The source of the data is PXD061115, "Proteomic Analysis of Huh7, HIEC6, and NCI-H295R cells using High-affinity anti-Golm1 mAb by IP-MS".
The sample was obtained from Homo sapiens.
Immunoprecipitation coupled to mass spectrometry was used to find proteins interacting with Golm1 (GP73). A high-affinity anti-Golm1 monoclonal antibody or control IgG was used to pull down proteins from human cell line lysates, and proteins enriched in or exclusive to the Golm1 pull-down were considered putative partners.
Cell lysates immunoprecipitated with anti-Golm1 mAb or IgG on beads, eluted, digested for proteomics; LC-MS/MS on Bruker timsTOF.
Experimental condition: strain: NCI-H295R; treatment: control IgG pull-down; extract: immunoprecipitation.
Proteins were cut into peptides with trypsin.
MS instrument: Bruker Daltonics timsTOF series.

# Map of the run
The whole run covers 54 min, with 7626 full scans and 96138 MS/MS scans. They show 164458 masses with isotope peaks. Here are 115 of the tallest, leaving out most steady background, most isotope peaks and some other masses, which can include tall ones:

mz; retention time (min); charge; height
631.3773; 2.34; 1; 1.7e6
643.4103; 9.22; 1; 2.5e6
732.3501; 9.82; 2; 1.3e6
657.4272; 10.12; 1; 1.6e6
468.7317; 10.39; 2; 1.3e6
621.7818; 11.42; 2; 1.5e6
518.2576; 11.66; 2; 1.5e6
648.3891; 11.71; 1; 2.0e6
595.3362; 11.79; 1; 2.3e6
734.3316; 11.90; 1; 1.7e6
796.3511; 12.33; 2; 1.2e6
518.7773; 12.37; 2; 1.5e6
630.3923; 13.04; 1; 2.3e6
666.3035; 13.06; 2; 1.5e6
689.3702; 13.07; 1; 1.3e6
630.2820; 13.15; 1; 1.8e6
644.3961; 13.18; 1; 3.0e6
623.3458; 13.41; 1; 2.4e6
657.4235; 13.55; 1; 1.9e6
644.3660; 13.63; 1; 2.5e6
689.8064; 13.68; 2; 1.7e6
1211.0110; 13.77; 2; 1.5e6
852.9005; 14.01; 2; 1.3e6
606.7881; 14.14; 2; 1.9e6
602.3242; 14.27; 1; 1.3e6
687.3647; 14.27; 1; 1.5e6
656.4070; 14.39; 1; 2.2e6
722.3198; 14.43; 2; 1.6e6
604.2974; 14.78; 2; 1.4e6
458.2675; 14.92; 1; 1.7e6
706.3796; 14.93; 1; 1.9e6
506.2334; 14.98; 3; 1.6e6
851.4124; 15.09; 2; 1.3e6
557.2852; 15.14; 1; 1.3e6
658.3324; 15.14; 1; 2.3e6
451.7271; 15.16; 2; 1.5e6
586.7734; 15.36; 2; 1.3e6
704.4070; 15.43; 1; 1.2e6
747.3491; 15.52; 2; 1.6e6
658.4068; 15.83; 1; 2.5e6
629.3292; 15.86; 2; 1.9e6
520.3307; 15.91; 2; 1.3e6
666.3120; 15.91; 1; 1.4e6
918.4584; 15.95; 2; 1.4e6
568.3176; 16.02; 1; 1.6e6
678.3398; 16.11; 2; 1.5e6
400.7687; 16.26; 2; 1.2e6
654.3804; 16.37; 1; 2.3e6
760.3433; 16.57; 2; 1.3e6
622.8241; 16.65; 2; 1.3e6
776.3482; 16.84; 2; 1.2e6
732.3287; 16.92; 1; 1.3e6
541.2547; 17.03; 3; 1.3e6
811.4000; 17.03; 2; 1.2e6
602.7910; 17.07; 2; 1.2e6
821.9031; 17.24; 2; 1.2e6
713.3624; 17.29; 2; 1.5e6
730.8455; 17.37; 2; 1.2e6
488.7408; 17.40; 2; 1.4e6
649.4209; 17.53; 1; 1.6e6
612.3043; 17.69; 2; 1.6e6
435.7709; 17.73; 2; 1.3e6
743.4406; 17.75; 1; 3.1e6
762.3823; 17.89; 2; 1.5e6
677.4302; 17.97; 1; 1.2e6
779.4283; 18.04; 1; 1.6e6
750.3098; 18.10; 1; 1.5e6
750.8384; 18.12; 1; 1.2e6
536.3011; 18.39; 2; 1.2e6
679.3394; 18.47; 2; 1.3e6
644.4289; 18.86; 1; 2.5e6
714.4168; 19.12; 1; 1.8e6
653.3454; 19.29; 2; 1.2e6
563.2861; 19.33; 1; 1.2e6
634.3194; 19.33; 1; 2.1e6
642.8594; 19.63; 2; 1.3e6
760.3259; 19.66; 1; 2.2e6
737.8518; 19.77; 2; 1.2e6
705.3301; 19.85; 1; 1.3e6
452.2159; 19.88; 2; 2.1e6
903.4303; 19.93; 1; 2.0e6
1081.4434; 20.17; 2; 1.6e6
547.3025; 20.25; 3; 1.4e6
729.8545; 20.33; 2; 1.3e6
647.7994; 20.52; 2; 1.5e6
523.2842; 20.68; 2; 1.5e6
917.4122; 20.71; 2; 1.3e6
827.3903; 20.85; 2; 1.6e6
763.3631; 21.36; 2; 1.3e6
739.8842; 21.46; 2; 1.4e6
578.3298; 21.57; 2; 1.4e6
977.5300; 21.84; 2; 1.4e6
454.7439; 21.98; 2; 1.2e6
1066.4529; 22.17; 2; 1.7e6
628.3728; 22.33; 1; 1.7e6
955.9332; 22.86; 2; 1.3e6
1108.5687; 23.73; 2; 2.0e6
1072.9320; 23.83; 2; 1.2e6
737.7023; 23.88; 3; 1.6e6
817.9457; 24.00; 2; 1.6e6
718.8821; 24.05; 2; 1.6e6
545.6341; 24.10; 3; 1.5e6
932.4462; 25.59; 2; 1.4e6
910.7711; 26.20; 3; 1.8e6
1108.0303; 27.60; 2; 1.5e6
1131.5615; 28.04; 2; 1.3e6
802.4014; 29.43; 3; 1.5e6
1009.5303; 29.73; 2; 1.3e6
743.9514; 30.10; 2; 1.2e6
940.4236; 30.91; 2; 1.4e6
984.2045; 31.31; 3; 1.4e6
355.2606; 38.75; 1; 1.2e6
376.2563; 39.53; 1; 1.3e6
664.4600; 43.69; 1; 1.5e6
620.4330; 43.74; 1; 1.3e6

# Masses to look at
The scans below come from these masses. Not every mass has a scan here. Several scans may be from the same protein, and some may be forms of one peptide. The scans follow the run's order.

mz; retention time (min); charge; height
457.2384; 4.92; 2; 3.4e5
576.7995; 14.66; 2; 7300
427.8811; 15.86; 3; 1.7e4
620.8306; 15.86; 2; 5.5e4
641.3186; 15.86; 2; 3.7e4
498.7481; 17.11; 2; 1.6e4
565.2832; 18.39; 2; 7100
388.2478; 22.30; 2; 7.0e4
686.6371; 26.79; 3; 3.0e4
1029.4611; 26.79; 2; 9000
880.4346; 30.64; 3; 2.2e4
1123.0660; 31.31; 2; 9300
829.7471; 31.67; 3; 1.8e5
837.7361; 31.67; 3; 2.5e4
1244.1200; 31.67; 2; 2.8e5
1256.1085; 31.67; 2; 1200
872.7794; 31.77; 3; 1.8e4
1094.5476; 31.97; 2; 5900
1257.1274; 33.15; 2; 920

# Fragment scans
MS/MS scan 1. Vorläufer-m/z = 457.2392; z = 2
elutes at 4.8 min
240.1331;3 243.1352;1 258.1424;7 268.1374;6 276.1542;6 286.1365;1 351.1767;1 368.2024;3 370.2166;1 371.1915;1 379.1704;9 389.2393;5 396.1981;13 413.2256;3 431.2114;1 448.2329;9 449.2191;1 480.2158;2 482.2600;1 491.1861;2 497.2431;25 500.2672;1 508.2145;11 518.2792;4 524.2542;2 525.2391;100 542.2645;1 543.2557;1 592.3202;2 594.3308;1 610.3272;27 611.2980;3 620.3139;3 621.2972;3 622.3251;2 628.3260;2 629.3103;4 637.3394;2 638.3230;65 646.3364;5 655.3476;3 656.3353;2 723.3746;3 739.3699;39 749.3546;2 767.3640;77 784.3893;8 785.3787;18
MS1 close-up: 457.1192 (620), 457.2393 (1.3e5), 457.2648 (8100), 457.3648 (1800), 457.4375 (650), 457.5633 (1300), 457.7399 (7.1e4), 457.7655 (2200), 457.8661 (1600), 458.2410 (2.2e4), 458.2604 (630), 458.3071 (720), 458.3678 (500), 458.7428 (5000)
Possible sequences:
1. Q[-17.0265]RQELEK - leaning
Protein: Myosin-9 (MYH9, P35579), if the peptide is right
Ion assignments: internal-EL = 243.1352 | y2-H2O = 258.1424 | b2 = 268.1374 | y2 = 276.1542 | a3 = 368.2024 | internal-QEL = 371.1915 | b3-NH3 = 379.1704 | y3 = 389.2393 | b3 = 396.1981 | p-H2O^2 = 448.2329 | a4 = 497.2431 | y4-H2O = 500.2672 | b4-NH3 = 508.2145 | y4 = 518.2792 | b4 = 525.2391 | a5 = 610.3272 | b5-H2O = 620.3139 | b5-NH3 = 621.2972 | y5-H2O = 628.3260 | y5-NH3 = 629.3103 | b5 = 638.3230 | y5 = 646.3364 | a6 = 739.3699 | b6-H2O = 749.3546 | b6 = 767.3640

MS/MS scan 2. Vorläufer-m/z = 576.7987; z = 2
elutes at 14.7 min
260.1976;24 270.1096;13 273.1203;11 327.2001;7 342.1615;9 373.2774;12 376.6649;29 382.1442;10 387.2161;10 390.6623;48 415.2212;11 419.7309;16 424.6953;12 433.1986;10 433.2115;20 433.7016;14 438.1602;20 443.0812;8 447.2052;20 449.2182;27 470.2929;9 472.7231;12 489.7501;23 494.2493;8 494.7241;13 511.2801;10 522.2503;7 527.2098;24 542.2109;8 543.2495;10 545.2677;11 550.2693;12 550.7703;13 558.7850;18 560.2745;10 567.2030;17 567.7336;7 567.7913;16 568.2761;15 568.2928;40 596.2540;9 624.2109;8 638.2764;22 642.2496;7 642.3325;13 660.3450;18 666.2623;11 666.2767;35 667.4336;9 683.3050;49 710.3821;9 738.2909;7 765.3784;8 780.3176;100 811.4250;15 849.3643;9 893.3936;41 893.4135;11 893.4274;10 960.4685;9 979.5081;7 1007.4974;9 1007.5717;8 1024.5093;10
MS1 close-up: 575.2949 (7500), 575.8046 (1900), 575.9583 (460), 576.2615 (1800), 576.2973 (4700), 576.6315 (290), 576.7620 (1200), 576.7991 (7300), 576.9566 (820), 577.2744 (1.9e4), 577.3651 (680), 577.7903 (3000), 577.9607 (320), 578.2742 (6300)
Possible sequences:
1. REQEVNILK with an aluminium ion in place of three protons (+23.958 Da); the site is not settled - fairly confident
Protein: Myosin-9 (MYH9, P35579)
Ion assignments: y2 = 260.1976 | internal-VNI = 327.2001 | y3 = 373.2774 | b6-NH3^2 = 382.1442 | b6^2 = 390.6623 | b3 = 438.1602 | b7^2 = 447.2052 | y4-NH3 = 470.2929 | y8-H2O^2 = 489.7501 | b4 = 567.2030 | p-H2O^2 = 567.7913 | p-NH3^2 = 568.2928 | a5 = 638.2764 | b5 = 666.2767 | b6 = 780.3176 | b7 = 893.4135

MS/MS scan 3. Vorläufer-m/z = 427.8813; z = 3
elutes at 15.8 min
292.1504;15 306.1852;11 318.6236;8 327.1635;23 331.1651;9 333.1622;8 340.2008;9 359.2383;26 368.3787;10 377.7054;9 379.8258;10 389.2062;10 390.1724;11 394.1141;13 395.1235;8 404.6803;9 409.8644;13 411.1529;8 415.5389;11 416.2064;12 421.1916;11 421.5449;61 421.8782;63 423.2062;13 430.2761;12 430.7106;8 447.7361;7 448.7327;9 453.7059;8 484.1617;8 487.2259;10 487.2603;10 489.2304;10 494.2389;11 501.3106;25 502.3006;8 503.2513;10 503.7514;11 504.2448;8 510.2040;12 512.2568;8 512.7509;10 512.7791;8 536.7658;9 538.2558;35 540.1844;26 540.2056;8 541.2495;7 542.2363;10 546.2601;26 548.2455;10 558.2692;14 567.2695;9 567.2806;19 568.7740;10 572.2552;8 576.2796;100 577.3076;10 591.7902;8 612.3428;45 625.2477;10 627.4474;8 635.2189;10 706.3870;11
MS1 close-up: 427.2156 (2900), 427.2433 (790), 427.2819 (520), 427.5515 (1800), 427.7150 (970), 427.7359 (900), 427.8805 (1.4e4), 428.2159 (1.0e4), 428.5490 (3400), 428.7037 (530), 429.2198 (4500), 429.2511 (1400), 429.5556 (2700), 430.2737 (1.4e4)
Possible sequences:
1. KEEELQAALAR with an aluminium ion in place of three protons (+23.958 Da); the site is not settled - fairly confident
Protein: Myosin-9 (MYH9, P35579) (or a close relative)
Ion assignments: b5-NH3^2 = 318.6236 | y3 = 359.2383 | b3-NH3 = 394.1141 | p-H2O^3 = 421.8782 | y4 = 430.2761 | y5 = 501.3106 | y9-H2O^2 = 503.7514 | y9-NH3^2 = 504.2448 | y9^2 = 512.7509 | b4 = 540.1844 | y6-NH3 = 612.3428

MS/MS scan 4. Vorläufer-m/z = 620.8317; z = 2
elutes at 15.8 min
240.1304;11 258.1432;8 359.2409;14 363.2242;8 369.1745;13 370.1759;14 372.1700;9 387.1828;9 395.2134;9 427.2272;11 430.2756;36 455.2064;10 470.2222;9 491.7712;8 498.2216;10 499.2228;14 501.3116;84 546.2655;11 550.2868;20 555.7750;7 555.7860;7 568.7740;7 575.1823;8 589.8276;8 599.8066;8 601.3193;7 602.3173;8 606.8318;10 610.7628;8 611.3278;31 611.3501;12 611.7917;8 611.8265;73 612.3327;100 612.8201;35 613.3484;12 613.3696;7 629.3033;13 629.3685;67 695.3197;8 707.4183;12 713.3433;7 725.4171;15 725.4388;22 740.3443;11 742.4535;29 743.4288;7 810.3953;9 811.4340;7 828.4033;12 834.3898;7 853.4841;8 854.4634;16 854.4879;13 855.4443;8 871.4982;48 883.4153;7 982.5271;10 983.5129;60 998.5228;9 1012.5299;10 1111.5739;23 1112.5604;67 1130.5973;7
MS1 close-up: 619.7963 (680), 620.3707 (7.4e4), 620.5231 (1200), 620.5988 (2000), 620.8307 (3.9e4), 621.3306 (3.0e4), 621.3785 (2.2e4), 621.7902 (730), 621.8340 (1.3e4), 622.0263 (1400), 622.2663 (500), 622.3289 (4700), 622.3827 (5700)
Compared with scan 3, this peptide measures about 40.97 Da lighter. Shared peaks include that scan's y3, y4 and y5.
Possible sequences:
1. KEEELQ[-17.0265]AALAR - leaning
Protein: Myosin-9 (MYH9, P35579) (or a close relative), if the peptide is right
Ion assignments: b2-H2O = 240.1304 | b2 = 258.1432 | y3 = 359.2409 | y7^2 = 363.2242 | b3-H2O = 369.1745 | b3 = 387.1828 | y4 = 430.2756 | b4-H2O = 498.2216 | y5 = 501.3116 | a5 = 601.3193 | p-H2O^2 = 611.8265 | p-H2O^2+i = 612.3327 | b5 = 629.3033 | y7 = 725.4388 | b6 = 740.3443 | y8 = 854.4634 | y9 = 983.5129 | y10 = 1112.5604

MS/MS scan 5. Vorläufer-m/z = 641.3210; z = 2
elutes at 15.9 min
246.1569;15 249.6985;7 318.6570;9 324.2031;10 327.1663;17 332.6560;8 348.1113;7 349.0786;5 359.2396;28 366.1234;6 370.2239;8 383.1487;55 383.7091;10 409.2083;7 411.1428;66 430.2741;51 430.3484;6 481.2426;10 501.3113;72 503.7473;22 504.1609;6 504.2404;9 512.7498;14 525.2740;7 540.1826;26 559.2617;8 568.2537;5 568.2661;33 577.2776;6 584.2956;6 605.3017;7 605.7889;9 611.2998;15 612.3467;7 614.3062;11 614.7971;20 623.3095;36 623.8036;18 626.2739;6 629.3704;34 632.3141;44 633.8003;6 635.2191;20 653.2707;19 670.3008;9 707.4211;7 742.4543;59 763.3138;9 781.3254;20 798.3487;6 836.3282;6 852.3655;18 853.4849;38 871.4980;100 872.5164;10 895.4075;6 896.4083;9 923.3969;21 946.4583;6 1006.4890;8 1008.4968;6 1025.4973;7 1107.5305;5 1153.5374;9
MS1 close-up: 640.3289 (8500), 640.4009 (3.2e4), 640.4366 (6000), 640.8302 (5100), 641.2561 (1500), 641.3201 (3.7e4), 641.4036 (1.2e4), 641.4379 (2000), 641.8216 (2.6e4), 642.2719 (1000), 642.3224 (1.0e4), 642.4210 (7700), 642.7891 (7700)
The same neutral mass as scan 3, in a different charge state and at about the same time. A modification may sit on another residue here, which would move the fragments between the two sites. The peaks in common include that scan's b4, y3, y4 and y5.
Possible sequences:
1. KEEELQAALAR, carrying an aluminium ion in place of three protons (+23.958 Da) at an undetermined site - fairly confident
Protein: Myosin-9 (MYH9, P35579) (or a close relative)
Ion assignments: y2 = 246.1569 | y3 = 359.2396 | a3 = 383.1487 | b3 = 411.1428 | y4 = 430.2741 | y5 = 501.3113 | b4 = 540.1826 | y10-H2O^2 = 568.2661 | y10^2 = 577.2776 | y6-NH3 = 612.3467 | y6 = 629.3704 | p-H2O^2 = 632.3141 | b5 = 653.2707 | y7 = 742.4543 | b6-H2O = 763.3138 | b6 = 781.3254 | b7 = 852.3655 | y8-H2O = 853.4849 | y8 = 871.4980 | a8 = 895.4075 | b8 = 923.3969 | b10 = 1107.5305 | y10 = 1153.5374

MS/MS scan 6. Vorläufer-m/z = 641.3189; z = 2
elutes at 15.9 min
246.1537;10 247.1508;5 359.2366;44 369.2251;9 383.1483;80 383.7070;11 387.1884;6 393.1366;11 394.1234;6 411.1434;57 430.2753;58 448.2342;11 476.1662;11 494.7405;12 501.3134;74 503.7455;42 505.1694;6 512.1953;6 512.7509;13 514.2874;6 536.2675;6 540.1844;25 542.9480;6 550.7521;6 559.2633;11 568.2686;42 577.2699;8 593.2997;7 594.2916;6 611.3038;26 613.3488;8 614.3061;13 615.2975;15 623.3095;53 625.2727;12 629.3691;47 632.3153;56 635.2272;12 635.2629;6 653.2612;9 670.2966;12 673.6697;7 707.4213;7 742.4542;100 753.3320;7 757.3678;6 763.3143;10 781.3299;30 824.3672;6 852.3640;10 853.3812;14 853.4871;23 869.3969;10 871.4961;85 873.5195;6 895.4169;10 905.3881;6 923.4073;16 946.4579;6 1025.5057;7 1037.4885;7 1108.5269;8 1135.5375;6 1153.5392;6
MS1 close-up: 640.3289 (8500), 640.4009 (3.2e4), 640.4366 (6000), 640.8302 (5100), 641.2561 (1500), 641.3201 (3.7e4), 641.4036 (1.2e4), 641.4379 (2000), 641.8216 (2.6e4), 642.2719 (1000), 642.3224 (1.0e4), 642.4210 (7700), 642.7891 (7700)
Same neutral mass as scan 3, at another charge and at about the same time. Recurring here: that scan's b4, y3, y4, y5 and y9^2.
Possible sequences:
1. KEEELQAALAR plus an aluminium ion in place of three protons (+23.958 Da), site not determined - fairly confident
Protein: Myosin-9 (MYH9, P35579) (or a close relative)
Ion assignments: y2 = 246.1537 | y3 = 359.2366 | a3 = 383.1483 | b3-H2O = 393.1366 | b3 = 411.1434 | y4 = 430.2753 | y5 = 501.3134 | y9-H2O^2 = 503.7455 | y9^2 = 512.7509 | b4 = 540.1844 | y10-H2O^2 = 568.2686 | y10^2 = 577.2699 | a5 = 625.2727 | y6 = 629.3691 | p-H2O^2 = 632.3153 | b5-H2O = 635.2629 | b5 = 653.2612 | y7 = 742.4542 | a6 = 753.3320 | b6-H2O = 763.3143 | b6 = 781.3299 | a7 = 824.3672 | b7 = 852.3640 | y8-H2O = 853.4871 | y8 = 871.4961 | b8-H2O = 905.3881 | b8 = 923.4073 | y10-H2O = 1135.5375 | y10 = 1153.5392

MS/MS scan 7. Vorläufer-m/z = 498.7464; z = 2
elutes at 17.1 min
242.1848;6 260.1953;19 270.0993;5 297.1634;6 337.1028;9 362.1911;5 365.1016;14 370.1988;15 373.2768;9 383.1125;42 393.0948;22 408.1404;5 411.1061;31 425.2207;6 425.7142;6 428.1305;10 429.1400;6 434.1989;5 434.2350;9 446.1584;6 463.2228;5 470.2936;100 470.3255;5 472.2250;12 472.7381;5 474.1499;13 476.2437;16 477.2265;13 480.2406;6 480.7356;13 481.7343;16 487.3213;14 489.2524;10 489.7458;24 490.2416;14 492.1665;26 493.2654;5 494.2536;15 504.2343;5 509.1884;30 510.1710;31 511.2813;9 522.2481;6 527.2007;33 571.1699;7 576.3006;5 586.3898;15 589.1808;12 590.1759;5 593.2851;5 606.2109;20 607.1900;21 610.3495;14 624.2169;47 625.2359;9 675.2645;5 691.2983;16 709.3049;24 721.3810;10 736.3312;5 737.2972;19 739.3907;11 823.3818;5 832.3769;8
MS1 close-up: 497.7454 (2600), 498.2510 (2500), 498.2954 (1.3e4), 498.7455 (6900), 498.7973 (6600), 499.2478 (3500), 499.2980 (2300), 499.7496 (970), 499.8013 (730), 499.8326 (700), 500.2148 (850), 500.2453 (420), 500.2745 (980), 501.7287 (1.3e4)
Against scan 2, the neutral mass is about 156.10 Da lighter. Recurring here: scan 2's y2 and y3. Shifted by that mass: scan 2's b4 to 411.1061 (b3 here), b5 to 510.1710 (b4 here), b6 to 624.2169 (b5 here), b7 to 737.2972 (b6 here).
Possible sequences:
1. EQEVNILK with an aluminium ion in place of three protons (+23.958 Da) (unlocalised) - fairly confident
Protein: Myosin-9 (MYH9, P35579)
Ion assignments: y2-H2O = 242.1848 | y2 = 260.1953 | y6^2 = 370.1988 | y3 = 373.2768 | a3 = 383.1125 | b3-H2O = 393.0948 | b3 = 411.1061 | y7-H2O^2 = 425.2207 | y7-NH3^2 = 425.7142 | y4-NH3 = 470.2936 | y4 = 487.3213 | p-H2O^2 = 489.7458 | p-NH3^2 = 490.2416 | b4-H2O = 492.1665 | b4 = 510.1710 | y5 = 586.3898 | b5-H2O = 606.2109 | b5-NH3 = 607.1900 | b5 = 624.2169 | a6 = 709.3049 | y6-H2O = 721.3810 | b6 = 737.2972 | y6 = 739.3907 | b7-H2O = 832.3769

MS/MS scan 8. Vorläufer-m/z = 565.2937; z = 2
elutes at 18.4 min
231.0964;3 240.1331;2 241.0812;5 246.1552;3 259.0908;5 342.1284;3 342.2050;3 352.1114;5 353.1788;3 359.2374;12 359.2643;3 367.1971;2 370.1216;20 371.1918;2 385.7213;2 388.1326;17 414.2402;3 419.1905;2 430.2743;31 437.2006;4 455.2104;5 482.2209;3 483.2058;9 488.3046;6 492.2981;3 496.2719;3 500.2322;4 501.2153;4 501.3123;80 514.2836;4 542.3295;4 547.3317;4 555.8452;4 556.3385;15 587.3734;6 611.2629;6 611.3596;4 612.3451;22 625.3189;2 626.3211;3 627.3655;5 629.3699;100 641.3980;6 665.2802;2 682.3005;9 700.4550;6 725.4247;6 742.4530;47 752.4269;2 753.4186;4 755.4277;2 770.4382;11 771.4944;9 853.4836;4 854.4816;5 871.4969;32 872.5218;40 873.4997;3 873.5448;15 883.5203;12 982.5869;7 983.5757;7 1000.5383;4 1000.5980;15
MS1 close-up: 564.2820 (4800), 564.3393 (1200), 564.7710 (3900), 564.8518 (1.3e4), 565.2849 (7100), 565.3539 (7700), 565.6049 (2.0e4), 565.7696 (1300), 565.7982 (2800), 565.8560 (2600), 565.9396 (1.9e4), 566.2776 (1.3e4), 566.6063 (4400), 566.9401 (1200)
Relative to scan 3, this peptide measures about 152.05 Da lighter. Shared peaks include that scan's y3, y4 and y5. Shifted by that mass: that scan's b4 to 388.1326 (b3 here).
Possible sequences:
1. EEELQAALAR - confident
Protein: Myosin-9 (MYH9, P35579) (or a close relative)
Ion assignments: a2 = 231.0964 | b2-H2O = 241.0812 | y2 = 246.1552 | b2 = 259.0908 | internal-ELQ-H2O = 353.1788 | y3 = 359.2374 | b3-H2O = 370.1216 | internal-ELQ = 371.1918 | b3 = 388.1326 | y4 = 430.2743 | b4-H2O = 483.2058 | internal-EELQ = 500.2322 | b4 = 501.2153 | y5 = 501.3123 | b5-H2O = 611.2629 | y6-NH3 = 612.3451 | y6 = 629.3699 | b6-H2O = 682.3005 | y7-NH3 = 725.4247 | y7 = 742.4530 | y8-H2O = 853.4836 | y8 = 871.4969 | y9 = 1000.5383

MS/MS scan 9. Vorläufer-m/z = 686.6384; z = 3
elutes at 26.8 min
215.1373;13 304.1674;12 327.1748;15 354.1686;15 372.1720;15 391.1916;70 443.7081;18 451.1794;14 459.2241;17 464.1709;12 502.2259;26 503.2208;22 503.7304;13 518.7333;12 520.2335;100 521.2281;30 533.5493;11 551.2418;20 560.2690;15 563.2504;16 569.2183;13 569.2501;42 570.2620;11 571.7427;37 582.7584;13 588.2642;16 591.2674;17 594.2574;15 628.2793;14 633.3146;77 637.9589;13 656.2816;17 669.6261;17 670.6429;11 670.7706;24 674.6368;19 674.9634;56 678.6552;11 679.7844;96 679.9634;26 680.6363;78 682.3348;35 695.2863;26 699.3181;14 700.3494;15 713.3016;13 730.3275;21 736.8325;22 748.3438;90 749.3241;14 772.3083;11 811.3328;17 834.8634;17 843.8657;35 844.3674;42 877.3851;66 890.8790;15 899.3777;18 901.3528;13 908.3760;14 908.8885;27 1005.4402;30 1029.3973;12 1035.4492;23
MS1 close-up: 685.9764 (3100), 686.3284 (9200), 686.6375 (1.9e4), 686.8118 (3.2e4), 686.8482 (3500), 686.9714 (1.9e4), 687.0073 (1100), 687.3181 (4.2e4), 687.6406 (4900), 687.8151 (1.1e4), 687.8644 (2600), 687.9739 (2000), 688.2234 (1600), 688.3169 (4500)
Possible sequences:
1. ELESQISELQEDLESER with an aluminium ion in place of three protons (+23.958 Da) (unlocalised) - fairly confident
Protein: Myosin-9 (MYH9, P35579)
Ion assignments: a2 = 215.1373 | b3-H2O = 354.1686 | b3 = 372.1720 | y3 = 391.1916 | y4-H2O = 502.2259 | y8^2 = 503.2208 | y4 = 520.2335 | b5-H2O = 569.2501 | y5 = 633.3146 | y11-H2O^2 = 670.7706 | y11^2 = 679.7844 | p-H2O^3 = 680.6363 | b6-H2O = 682.3348 | b6 = 700.3494 | y6-H2O = 730.3275 | y6 = 748.3438 | y14-H2O^2 = 834.8634 | y14^2 = 843.8657 | y14^2+i = 844.3674 | y7 = 877.3851 | y15-H2O^2 = 899.3777 | y15^2 = 908.3760 | y8 = 1005.4402 | b9-H2O = 1035.4492

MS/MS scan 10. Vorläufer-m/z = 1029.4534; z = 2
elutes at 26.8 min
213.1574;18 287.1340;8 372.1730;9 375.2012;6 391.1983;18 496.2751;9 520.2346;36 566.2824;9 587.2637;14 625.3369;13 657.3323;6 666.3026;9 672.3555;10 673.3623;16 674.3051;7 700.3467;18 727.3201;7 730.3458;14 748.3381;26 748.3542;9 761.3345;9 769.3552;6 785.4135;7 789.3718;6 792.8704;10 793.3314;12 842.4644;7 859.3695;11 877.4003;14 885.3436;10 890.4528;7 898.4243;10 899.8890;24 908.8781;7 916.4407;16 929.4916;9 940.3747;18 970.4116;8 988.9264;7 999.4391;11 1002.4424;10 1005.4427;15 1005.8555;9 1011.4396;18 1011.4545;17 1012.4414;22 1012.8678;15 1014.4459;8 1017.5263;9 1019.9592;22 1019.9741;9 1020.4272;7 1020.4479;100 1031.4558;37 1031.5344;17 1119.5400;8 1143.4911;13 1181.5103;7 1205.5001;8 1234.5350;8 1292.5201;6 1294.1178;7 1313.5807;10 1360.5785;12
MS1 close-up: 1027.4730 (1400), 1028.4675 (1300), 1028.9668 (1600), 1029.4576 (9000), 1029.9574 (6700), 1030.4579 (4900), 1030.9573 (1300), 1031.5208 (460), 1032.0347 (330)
The same neutral mass as scan 9, at another charge and at about the same time. Shared peaks include scan 9's b3, b6, y3, y4, y6, y7 and y8.
Possible sequences:
1. ELESQISELQEDLESER and an aluminium ion in place of three protons (+23.958 Da), position not fixed by the fragments - fairly confident
Protein: Myosin-9 (MYH9, P35579)
Ion assignments: y2-NH3 = 287.1340 | b3 = 372.1730 | y3 = 391.1983 | y4 = 520.2346 | b5 = 587.2637 | a6 = 672.3555 | b6 = 700.3467 | y12-H2O^2 = 727.3201 | y6-H2O = 730.3458 | y6 = 748.3542 | b7-H2O = 769.3552 | y7-H2O = 859.3695 | y7 = 877.4003 | y15-NH3^2 = 899.8890 | b8 = 940.3747 | y8 = 1005.4427 | p-H2O^2 = 1020.4479 | b10 = 1181.5103

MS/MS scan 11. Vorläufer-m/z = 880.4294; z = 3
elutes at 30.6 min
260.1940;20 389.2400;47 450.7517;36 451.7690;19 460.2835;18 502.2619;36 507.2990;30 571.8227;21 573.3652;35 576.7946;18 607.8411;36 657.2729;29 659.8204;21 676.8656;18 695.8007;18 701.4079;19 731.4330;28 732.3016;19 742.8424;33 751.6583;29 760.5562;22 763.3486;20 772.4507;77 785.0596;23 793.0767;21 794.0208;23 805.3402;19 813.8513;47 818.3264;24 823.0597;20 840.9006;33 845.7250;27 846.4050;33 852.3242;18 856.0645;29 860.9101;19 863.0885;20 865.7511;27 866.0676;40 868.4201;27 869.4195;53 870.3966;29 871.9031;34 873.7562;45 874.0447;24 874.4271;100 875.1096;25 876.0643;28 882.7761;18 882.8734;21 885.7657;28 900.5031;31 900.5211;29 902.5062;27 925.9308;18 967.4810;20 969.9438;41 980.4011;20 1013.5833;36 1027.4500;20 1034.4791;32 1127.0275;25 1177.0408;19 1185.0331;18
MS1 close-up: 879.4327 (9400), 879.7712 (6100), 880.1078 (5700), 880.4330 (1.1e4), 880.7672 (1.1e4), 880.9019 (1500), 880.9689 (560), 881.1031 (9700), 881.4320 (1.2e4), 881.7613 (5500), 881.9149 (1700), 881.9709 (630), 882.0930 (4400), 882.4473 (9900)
Possible sequences:
1. KLEGDSTDLSDQIAELQAQIAELK plus an aluminium ion in place of three protons (+23.958 Da), site not determined - tentative
Protein: Myosin-9 (MYH9, P35579), if the peptide is right
Ion assignments: y2 = 260.1940 | y3 = 389.2400 | y4 = 460.2835 | y9^2 = 507.2990 | y10^2 = 571.8227 | y5 = 573.3652 | b12^2 = 657.2729 | y6 = 701.4079 | y7 = 772.4507 | b15-NH3^2 = 805.3402 | b15^2 = 813.8513 | b8-H2O = 852.3242 | b16^2 = 870.3966 | p-H2O^3 = 874.4271 | y8 = 900.5211 | b17-NH3^2 = 925.9308 | b18^2 = 969.9438 | y9 = 1013.5833

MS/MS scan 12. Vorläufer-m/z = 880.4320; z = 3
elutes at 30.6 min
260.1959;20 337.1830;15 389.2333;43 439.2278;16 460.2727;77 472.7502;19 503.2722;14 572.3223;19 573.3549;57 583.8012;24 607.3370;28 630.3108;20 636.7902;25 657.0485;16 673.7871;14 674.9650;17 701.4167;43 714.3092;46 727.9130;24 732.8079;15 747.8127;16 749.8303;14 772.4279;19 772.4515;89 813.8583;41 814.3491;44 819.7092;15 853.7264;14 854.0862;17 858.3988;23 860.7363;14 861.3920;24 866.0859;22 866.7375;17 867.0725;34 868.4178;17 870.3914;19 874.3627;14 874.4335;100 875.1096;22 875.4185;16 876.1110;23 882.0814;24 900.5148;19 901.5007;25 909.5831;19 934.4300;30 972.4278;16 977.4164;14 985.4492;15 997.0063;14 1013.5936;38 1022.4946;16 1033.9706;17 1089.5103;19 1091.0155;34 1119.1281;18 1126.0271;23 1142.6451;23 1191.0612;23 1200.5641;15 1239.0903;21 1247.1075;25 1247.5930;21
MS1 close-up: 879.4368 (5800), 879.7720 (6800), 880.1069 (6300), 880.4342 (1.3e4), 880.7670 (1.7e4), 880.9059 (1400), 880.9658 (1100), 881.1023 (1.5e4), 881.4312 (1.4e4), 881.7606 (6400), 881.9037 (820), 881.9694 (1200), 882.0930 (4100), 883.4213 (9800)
Possible sequences:
1. KLEGDSTDLSDQIAELQAQIAELK + an aluminium ion in place of three protons (+23.958 Da) (site open) - fairly confident
Protein: Myosin-9 (MYH9, P35579)
Ion assignments: y2 = 260.1959 | y3 = 389.2333 | y4 = 460.2727 | y5 = 573.3549 | y11^2 = 607.3370 | b6 = 630.3108 | y6 = 701.4167 | y13^2 = 727.9130 | y7 = 772.4515 | b15^2 = 813.8583 | b16-H2O^2 = 861.3920 | b16^2 = 870.3914 | p-H2O^3 = 874.4335 | y8 = 900.5148 | b17^2 = 934.4300 | y18-NH3^2 = 997.0063 | y9 = 1013.5936 | b19^2 = 1033.9706 | b21^2 = 1126.0271 | y10 = 1142.6451 | y22-NH3^2 = 1191.0612 | b23^2 = 1247.1075 | y23-NH3^2 = 1247.5930

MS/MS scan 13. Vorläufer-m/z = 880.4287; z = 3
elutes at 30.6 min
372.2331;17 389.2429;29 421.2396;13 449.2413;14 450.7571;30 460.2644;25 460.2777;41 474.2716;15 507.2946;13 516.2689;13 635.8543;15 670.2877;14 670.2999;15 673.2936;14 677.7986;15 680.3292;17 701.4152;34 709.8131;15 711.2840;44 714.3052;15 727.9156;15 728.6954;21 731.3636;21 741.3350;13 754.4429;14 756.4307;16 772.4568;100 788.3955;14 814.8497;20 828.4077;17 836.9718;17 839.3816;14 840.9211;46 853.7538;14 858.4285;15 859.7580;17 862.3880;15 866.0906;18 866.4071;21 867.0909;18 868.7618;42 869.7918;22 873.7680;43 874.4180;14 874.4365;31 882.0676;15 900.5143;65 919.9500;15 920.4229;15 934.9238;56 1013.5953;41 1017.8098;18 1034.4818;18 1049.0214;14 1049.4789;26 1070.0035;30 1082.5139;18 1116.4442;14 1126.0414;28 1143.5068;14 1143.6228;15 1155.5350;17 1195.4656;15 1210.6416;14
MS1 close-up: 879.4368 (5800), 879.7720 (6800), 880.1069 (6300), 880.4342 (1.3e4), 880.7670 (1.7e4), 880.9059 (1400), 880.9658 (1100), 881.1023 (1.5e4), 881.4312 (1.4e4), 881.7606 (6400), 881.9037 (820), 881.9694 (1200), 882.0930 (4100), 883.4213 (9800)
Possible sequences:
1. KLEGDSTDLSDQIAELQAQIAELK and an aluminium ion in place of three protons (+23.958 Da), position not fixed by the fragments - tentative
Protein: Myosin-9 (MYH9, P35579), if the peptide is right
Ion assignments: y3 = 389.2429 | y8^2 = 450.7571 | y4 = 460.2777 | y9^2 = 507.2946 | y6 = 701.4152 | y13^2 = 727.9156 | b7 = 731.3636 | y7-H2O = 754.4429 | y7 = 772.4568 | y14-H2O^2 = 788.3955 | y15^2 = 840.9211 | p-H2O^3 = 874.4365 | y8 = 900.5143 | y9 = 1013.5953 | y19^2 = 1049.0214 | b21^2 = 1126.0414

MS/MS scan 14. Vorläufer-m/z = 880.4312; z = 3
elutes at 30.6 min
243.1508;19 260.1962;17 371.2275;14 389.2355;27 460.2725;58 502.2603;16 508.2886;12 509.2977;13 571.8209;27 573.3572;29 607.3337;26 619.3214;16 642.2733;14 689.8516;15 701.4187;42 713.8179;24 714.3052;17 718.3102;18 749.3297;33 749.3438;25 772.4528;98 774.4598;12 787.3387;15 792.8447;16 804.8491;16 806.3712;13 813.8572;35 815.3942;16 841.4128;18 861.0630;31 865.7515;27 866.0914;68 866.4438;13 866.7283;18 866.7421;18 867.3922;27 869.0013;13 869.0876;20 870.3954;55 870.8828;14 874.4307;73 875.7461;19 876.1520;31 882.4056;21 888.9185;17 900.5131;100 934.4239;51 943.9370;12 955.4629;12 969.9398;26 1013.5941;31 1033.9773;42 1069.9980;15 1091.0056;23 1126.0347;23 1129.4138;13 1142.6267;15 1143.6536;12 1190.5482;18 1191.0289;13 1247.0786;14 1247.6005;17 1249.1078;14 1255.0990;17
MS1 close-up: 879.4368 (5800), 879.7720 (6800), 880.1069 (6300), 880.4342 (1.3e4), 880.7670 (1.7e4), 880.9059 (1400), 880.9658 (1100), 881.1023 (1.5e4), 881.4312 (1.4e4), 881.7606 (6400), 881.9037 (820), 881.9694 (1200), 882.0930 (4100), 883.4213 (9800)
Same precursor as scan 12 and at about the same time. A modification may sit on another residue here, which would move the fragments between the two sites. Recurring here: that scan's y4, y5, y6, y7, y8, y9, y10 and y11^2.
Possible sequences:
1. KLEGDSTDLSDQIAELQAQIAELK with an aluminium ion in place of three protons (+23.958 Da) (unlocalised) - fairly confident
Protein: Myosin-9 (MYH9, P35579)
Ion assignments: y2 = 260.1962 | b3 = 371.2275 | y3 = 389.2355 | y4 = 460.2725 | y10^2 = 571.8209 | y5 = 573.3572 | y11^2 = 607.3337 | y6 = 701.4187 | b13^2 = 713.8179 | b14^2 = 749.3297 | y7 = 772.4528 | b15-H2O^2 = 804.8491 | b15^2 = 813.8572 | b16^2 = 870.3954 | p-H2O^3 = 874.4307 | y8 = 900.5131 | b17^2 = 934.4239 | b18^2 = 969.9398 | y9 = 1013.5941 | b19^2 = 1033.9773 | b21^2 = 1126.0347 | y10 = 1142.6267 | b22^2 = 1190.5482 | y22-NH3^2 = 1191.0289 | b23^2 = 1247.0786 | y23-NH3^2 = 1247.6005

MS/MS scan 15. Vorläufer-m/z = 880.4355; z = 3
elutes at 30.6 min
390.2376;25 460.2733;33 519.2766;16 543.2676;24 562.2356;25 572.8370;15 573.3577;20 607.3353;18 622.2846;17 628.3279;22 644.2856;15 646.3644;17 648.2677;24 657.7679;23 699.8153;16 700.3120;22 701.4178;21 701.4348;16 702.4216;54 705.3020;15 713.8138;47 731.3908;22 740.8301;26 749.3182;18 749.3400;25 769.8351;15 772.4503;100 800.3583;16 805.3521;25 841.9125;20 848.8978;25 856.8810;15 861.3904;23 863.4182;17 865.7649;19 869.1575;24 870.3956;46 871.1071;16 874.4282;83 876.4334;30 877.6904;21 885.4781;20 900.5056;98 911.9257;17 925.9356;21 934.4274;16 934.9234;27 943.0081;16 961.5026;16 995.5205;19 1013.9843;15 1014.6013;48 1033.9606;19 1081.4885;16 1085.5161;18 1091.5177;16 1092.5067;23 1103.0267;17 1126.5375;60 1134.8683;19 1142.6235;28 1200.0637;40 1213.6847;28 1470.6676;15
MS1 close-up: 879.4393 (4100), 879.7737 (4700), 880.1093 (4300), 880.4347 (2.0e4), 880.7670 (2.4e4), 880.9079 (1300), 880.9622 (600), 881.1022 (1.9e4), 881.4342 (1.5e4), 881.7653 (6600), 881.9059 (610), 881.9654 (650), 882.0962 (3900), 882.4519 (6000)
Possible sequences:
1. KLEGDSTDLSDQIAELQAQIAELK plus an aluminium ion in place of three protons (+23.958 Da), site not determined - tentative
Protein: Myosin-9 (MYH9, P35579), if the peptide is right
Ion assignments: y4 = 460.2733 | b5 = 543.2676 | y5 = 573.3577 | y11^2 = 607.3353 | b12-H2O^2 = 648.2677 | y6 = 701.4178 | b13-NH3^2 = 705.3020 | b13^2 = 713.8138 | b14-NH3^2 = 740.8301 | b14^2 = 749.3400 | y7 = 772.4503 | b15-NH3^2 = 805.3521 | b16-H2O^2 = 861.3904 | b16^2 = 870.3956 | p-H2O^3 = 874.4282 | y16^2 = 885.4781 | y8 = 900.5056 | b17^2 = 934.4274 | b17^2+i = 934.9234 | b19^2 = 1033.9606 | b20-H2O^2 = 1081.4885 | y21-NH3^2 = 1126.5375 | y10 = 1142.6235 | y11 = 1213.6847

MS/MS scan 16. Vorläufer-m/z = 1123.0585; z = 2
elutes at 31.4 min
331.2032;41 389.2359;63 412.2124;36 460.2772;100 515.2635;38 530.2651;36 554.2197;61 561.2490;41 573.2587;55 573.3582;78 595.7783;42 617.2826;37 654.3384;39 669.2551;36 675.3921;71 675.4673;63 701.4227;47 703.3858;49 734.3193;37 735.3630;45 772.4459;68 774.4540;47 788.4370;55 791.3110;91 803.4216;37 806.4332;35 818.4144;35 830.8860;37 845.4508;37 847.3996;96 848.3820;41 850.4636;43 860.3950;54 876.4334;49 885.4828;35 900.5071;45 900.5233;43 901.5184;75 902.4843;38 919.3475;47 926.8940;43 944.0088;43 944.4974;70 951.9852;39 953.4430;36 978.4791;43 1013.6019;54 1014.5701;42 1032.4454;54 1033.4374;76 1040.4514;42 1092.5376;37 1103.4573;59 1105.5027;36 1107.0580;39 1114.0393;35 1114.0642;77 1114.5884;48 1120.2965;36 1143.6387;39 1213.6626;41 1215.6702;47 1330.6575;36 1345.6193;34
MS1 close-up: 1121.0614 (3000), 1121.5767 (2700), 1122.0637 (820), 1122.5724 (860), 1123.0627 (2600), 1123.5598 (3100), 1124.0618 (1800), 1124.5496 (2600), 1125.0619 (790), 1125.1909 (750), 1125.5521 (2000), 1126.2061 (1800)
Compared with scan 14, the neutral mass is about 394.17 Da lighter. Recurring here: scan 14's y3, y4, y5, y6, y7, y8 and y9.
Possible sequences:
1. GDSTDLSDQIAELQAQIAELK - confident
Protein: Myosin-9 (MYH9, P35579)
Ion assignments: y3 = 389.2359 | y4 = 460.2772 | y5 = 573.3582 | y6 = 701.4227 | y7 = 772.4459 | b8 = 791.3110 | y16^2 = 885.4828 | y8 = 900.5071 | b9 = 919.3475 | y9 = 1013.6019 | b10 = 1032.4454 | p-H2O^2 = 1114.0642 | y11 = 1213.6626 | b13 = 1345.6193

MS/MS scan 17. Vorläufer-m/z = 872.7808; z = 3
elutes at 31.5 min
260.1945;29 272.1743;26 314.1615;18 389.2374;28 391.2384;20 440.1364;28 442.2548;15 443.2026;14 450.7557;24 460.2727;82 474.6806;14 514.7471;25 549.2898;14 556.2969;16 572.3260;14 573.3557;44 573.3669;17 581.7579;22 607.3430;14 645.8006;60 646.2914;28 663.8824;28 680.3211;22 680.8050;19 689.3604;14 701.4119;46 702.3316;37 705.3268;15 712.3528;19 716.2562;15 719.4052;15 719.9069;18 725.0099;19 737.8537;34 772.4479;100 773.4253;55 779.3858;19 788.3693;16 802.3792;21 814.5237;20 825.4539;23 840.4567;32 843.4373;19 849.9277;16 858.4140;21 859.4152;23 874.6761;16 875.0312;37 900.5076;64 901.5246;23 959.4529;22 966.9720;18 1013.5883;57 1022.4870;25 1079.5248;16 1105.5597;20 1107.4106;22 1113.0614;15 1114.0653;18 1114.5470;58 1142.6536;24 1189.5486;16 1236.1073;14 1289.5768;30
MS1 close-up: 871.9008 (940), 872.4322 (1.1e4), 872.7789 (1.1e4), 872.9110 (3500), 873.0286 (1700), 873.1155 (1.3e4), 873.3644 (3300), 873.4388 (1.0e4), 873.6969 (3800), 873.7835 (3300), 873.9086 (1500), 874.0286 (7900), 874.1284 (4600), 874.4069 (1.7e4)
Possible sequences:
1. KLEGDSTDLSDQIAELQAQIAELK with an M+1 precursor - fairly confident
Protein: Myosin-9 (MYH9, P35579)
Ion assignments: y2 = 260.1945 | y3 = 389.2374 | y4-H2O = 442.2548 | y8^2 = 450.7557 | y4 = 460.2727 | b10-H2O^2 = 514.7471 | y5 = 573.3557 | y11^2 = 607.3430 | y12^2 = 663.8824 | y6 = 701.4119 | y13-NH3^2 = 719.4052 | y13-NH3^2+i = 719.9069 | y7 = 772.4479 | b16^2 = 858.4140 | y8 = 900.5076 | b9 = 959.4529 | y9 = 1013.5883 | b21^2 = 1114.0653 | y21-NH3^2 = 1114.5470 | b12 = 1289.5768

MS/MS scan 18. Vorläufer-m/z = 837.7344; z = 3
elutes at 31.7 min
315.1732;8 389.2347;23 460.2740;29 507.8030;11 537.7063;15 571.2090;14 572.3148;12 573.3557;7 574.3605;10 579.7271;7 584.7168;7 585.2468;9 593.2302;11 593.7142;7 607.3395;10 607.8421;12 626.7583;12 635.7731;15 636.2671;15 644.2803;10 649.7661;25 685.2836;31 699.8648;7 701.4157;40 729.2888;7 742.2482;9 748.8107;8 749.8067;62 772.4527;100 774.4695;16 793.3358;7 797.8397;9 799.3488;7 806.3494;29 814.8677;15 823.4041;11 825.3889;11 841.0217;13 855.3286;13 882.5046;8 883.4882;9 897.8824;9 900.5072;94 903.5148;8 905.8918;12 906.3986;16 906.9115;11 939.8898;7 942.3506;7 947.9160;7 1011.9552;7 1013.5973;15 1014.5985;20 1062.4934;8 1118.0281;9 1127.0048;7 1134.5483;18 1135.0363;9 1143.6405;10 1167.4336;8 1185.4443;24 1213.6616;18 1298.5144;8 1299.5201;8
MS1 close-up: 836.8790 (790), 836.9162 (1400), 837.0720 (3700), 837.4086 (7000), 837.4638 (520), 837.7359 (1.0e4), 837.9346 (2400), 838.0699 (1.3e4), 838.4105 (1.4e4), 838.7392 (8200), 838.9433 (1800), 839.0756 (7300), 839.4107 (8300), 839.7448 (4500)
Relative to scan 14, the neutral mass is about 128.09 Da lighter. Recurring here: scan 14's y3, y4, y5, y6, y7, y8, y9 and y11^2.
Possible sequences:
1. LEGDSTDLSDQIAELQAQIAELK + an aluminium ion in place of three protons (+23.958 Da) (site open) - fairly confident
Protein: Myosin-9 (MYH9, P35579)
Ion assignments: y3 = 389.2347 | y4 = 460.2740 | y5 = 573.3557 | y11^2 = 607.3395 | y11^2+i = 607.8421 | y6 = 701.4157 | b7 = 742.2482 | y7 = 772.4527 | b8 = 855.3286 | y8-H2O = 882.5046 | y8-NH3 = 883.4882 | y8 = 900.5072 | b9 = 942.3506 | y9 = 1013.5973 | y21^2 = 1135.0363 | b11-H2O = 1167.4336 | b11 = 1185.4443 | y11 = 1213.6616 | b12 = 1298.5144 | b12+i = 1299.5201

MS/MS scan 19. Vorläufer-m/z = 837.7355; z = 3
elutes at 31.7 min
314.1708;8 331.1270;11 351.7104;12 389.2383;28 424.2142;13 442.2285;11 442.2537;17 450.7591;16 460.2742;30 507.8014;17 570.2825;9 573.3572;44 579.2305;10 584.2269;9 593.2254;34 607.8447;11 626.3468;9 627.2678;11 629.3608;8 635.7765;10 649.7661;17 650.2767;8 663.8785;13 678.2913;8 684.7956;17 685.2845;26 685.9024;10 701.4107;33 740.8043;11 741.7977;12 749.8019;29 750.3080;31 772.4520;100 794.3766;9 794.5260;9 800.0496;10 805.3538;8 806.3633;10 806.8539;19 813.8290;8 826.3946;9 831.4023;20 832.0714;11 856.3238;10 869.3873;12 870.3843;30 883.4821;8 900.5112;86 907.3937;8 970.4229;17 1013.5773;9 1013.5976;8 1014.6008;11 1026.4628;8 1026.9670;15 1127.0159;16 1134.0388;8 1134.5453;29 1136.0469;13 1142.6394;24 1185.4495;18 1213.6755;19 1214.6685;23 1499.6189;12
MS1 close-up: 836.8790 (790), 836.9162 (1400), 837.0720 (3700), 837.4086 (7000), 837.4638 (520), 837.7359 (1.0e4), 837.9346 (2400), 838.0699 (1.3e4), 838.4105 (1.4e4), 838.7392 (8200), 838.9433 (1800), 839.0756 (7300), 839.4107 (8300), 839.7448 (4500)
Possible sequences:
1. LEGDSTDLSDQIAELQAQIAELK with an aluminium ion in place of three protons (+23.958 Da); the site is not settled - tentative
Protein: Myosin-9 (MYH9, P35579), if the peptide is right
Ion assignments: internal-IAE = 314.1708 | y3 = 389.2383 | internal-QIAE = 442.2285 | y8^2 = 450.7591 | y4 = 460.2742 | y5 = 573.3572 | y12^2 = 663.8785 | y6 = 701.4107 | y7 = 772.4520 | y8-NH3 = 883.4821 | y8 = 900.5112 | y9 = 1013.5976 | y10 = 1142.6394 | b11 = 1185.4495 | y11 = 1213.6755 | y11+i = 1214.6685

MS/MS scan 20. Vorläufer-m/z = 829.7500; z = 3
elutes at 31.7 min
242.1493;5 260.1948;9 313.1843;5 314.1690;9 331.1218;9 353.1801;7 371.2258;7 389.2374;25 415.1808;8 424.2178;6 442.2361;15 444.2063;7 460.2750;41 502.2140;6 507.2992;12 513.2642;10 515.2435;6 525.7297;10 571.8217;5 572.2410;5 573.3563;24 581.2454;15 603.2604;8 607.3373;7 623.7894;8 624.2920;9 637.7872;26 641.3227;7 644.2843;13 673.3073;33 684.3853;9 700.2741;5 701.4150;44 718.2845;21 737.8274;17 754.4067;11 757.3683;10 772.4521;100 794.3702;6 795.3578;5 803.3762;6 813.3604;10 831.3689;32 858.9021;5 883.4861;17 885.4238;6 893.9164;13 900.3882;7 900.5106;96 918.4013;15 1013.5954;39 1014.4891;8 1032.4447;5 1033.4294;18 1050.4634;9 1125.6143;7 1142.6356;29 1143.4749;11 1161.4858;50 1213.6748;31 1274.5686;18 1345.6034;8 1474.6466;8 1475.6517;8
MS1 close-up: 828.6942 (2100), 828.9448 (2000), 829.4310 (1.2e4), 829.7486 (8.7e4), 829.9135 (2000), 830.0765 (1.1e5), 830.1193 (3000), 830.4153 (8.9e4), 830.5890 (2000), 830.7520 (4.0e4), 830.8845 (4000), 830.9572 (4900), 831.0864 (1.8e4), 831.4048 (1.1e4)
Relative to scan 18, the neutral mass is about 23.95 Da lighter. Recurring here: scan 18's y4, y5, y6, y7, y8, y9, y11 and y11^2. Moved by the same mass: scan 18's b7 to 718.2845, b8 to 831.3689, b9 to 918.4013, b11 to 1161.4858, b12 to 1274.5686.
Possible sequences:
1. LEGDSTDLSDQIAELQAQIAELK - confident
Protein: Myosin-9 (MYH9, P35579)
Ion assignments: internal-QI = 242.1493 | y2 = 260.1948 | internal-QIA = 313.1843 | internal-IAE = 314.1690 | internal-SDQ = 331.1218 | y3-H2O = 371.2258 | y3 = 389.2374 | b4 = 415.1808 | internal-LSDQ = 444.2063 | y4 = 460.2750 | b5 = 502.2140 | y9^2 = 507.2992 | y10^2 = 571.8217 | y5 = 573.3563 | b6 = 603.2604 | y11^2 = 607.3373 | y6-NH3 = 684.3853 | b7-H2O = 700.2741 | y6 = 701.4150 | b7 = 718.2845 | y7 = 772.4521 | a8 = 803.3762 | b8-H2O = 813.3604 | b8 = 831.3689 | y8-NH3 = 883.4861 | b9-H2O = 900.3882 | y8 = 900.5106 | b9 = 918.4013 | y9 = 1013.5954 | b10 = 1033.4294 | y10-NH3 = 1125.6143 | y10 = 1142.6356 | b11-H2O = 1143.4749 | b11 = 1161.4858 | y11 = 1213.6748 | b12 = 1274.5686 | b13 = 1345.6034 | b14 = 1474.6466 | b14+i = 1475.6517

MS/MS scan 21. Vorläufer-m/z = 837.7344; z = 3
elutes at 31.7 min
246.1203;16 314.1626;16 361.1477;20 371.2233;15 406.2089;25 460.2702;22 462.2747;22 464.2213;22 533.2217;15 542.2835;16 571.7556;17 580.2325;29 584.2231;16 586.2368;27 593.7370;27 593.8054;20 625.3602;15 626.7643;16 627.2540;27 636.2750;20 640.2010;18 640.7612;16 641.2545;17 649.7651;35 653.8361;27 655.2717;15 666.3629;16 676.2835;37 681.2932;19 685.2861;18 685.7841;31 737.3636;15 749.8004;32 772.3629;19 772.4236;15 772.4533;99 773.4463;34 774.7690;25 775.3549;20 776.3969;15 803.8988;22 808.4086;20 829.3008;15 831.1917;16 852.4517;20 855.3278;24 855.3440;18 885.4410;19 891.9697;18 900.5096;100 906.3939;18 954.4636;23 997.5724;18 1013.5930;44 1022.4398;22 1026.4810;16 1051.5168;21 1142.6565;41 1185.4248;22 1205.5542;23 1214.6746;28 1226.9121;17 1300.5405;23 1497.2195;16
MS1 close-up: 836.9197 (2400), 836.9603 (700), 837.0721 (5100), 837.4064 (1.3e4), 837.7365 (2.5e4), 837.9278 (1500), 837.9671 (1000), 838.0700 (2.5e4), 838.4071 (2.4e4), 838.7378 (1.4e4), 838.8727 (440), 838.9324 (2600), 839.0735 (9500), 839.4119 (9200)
Possible sequences:
1. LEGDSTDLSDQIAELQAQIAELK and an aluminium ion in place of three protons (+23.958 Da), position not fixed by the fragments - tentative
Protein: Myosin-9 (MYH9, P35579), if the peptide is right
Ion assignments: y3-H2O = 371.2233 | y4 = 460.2702 | y7 = 772.4533 | b8 = 855.3278 | y8 = 900.5096 | y9 = 1013.5930

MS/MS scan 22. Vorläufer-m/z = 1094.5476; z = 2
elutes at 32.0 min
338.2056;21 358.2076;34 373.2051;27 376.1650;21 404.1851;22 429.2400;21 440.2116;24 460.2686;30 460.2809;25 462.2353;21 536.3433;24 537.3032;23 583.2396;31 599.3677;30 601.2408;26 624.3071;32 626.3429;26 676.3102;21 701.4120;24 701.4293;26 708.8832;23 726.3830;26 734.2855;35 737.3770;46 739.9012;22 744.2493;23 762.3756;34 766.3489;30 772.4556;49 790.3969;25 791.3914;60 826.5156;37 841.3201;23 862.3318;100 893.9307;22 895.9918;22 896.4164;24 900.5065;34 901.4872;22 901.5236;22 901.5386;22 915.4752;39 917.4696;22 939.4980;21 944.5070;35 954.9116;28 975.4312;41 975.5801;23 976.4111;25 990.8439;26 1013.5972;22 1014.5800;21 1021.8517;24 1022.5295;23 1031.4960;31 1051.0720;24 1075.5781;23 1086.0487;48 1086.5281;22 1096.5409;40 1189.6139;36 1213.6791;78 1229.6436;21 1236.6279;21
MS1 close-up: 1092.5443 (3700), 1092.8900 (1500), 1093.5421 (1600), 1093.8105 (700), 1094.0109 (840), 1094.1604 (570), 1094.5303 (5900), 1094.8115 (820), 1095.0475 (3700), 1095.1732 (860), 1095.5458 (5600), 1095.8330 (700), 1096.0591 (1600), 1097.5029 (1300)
Against scan 16, the neutral mass is about 57.02 Da lighter. The peaks in common include scan 16's y4, y6, y7, y8, y9 and y11. Shifted by that mass: that scan's b8 to 734.2855 (b7 here), b9 to 862.3318 (b8 here), b10 to 975.4312 (b9 here).
Possible sequences:
1. DSTDLSDQIAELQAQIAELK - fairly confident
Protein: Myosin-9 (MYH9, P35579)
Ion assignments: y4 = 460.2809 | b6-H2O = 601.2408 | y6 = 701.4120 | b7 = 734.2855 | y7 = 772.4556 | b8 = 862.3318 | y8 = 900.5065 | b9 = 975.4312 | y9 = 1013.5972 | p-NH3^2 = 1086.0487 | y11 = 1213.6791

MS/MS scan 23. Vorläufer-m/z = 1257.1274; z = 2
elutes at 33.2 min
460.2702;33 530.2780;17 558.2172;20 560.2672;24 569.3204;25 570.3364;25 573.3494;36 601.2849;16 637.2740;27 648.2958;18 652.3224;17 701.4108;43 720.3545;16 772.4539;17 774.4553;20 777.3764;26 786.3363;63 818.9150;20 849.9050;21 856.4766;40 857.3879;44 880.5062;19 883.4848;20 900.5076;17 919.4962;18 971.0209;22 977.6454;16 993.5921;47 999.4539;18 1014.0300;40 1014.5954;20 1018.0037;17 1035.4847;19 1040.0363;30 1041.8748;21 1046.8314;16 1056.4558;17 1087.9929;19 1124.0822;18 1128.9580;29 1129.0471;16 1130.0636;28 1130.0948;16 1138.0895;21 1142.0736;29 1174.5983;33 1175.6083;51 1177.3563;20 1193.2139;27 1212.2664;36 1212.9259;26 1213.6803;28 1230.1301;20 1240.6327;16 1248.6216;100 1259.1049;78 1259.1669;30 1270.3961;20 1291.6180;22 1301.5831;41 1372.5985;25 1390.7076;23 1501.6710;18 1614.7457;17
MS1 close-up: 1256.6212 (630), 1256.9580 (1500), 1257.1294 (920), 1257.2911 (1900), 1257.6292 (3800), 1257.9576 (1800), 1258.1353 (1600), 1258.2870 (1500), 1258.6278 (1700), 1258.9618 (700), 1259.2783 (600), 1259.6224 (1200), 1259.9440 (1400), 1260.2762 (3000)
Possible sequences:
1. [+26.0157]-LEGDSTDLSDQIAELQAQIAELK - tentative
Protein: Myosin-9 (MYH9, P35579), if the peptide is right
Ion assignments: y4 = 460.2702 | y5 = 573.3494 | y6 = 701.4108 | y7 = 772.4539 | b8 = 857.3879 | y8-NH3 = 883.4848 | y8 = 900.5076 | y11 = 1213.6803 | p-NH3^2 = 1248.6216

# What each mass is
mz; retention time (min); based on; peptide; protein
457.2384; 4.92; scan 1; Q[-17.0265]RQELEK (uncertain); MYH9, if the peptide is right
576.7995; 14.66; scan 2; REQEVNILK with an aluminium ion in place of three protons (+23.958 Da); the site is not settled; MYH9
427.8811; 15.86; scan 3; KEEELQAALAR with an aluminium ion in place of three protons (+23.958 Da); the site is not settled; MYH9 (or a close relative)
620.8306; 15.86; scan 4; KEEELQ[-17.0265]AALAR (uncertain); MYH9 (or a close relative), if the peptide is right
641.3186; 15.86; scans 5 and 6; KEEELQAALAR + an aluminium ion in place of three protons (+23.958 Da) (site open); MYH9 (or a close relative)
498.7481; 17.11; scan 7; EQEVNILK + an aluminium ion in place of three protons (+23.958 Da) (site open); MYH9
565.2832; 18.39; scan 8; EEELQAALAR; MYH9 (or a close relative)
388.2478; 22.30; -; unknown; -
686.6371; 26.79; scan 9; ELESQISELQEDLESER with an aluminium ion in place of three protons (+23.958 Da); the site is not settled; MYH9
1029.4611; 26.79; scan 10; ELESQISELQEDLESER with an aluminium ion in place of three protons (+23.958 Da); the site is not settled; MYH9
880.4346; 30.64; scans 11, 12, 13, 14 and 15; KLEGDSTDLSDQIAELQAQIAELK and an aluminium ion in place of three protons (+23.958 Da), position not fixed by the fragments; MYH9
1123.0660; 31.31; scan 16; GDSTDLSDQIAELQAQIAELK; MYH9
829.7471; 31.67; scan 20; LEGDSTDLSDQIAELQAQIAELK; MYH9
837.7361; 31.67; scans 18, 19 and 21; LEGDSTDLSDQIAELQAQIAELK + an aluminium ion in place of three protons (+23.958 Da) (site open); MYH9
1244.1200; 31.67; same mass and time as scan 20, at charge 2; LEGDSTDLSDQIAELQAQIAELK; MYH9
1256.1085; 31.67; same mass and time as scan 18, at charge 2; LEGDSTDLSDQIAELQAQIAELK plus an aluminium ion in place of three protons (+23.958 Da), site not determined; MYH9
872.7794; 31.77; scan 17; KLEGDSTDLSDQIAELQAQIAELK with an M+1 precursor; MYH9
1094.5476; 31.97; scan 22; DSTDLSDQIAELQAQIAELK; MYH9
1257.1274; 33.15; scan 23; [+26.0157]-LEGDSTDLSDQIAELQAQIAELK (only a guess); MYH9, if the peptide is right

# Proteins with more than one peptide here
- Scans 2, 3, 5, 6, 7, 8, 9, 10, 12, 14, 16, 17, 18, 20 and 22: 9 peptides of Myosin-9 (MYH9, P35579). These scans cover residues 1052-1075, 1081-1091, 1108-1124 and 1165-1173 of its 1960 residues. 2 of the peptides could also come from a close relative. Scans 1, 4, 11, 13, 15, 19, 21 and 23 may belong here too.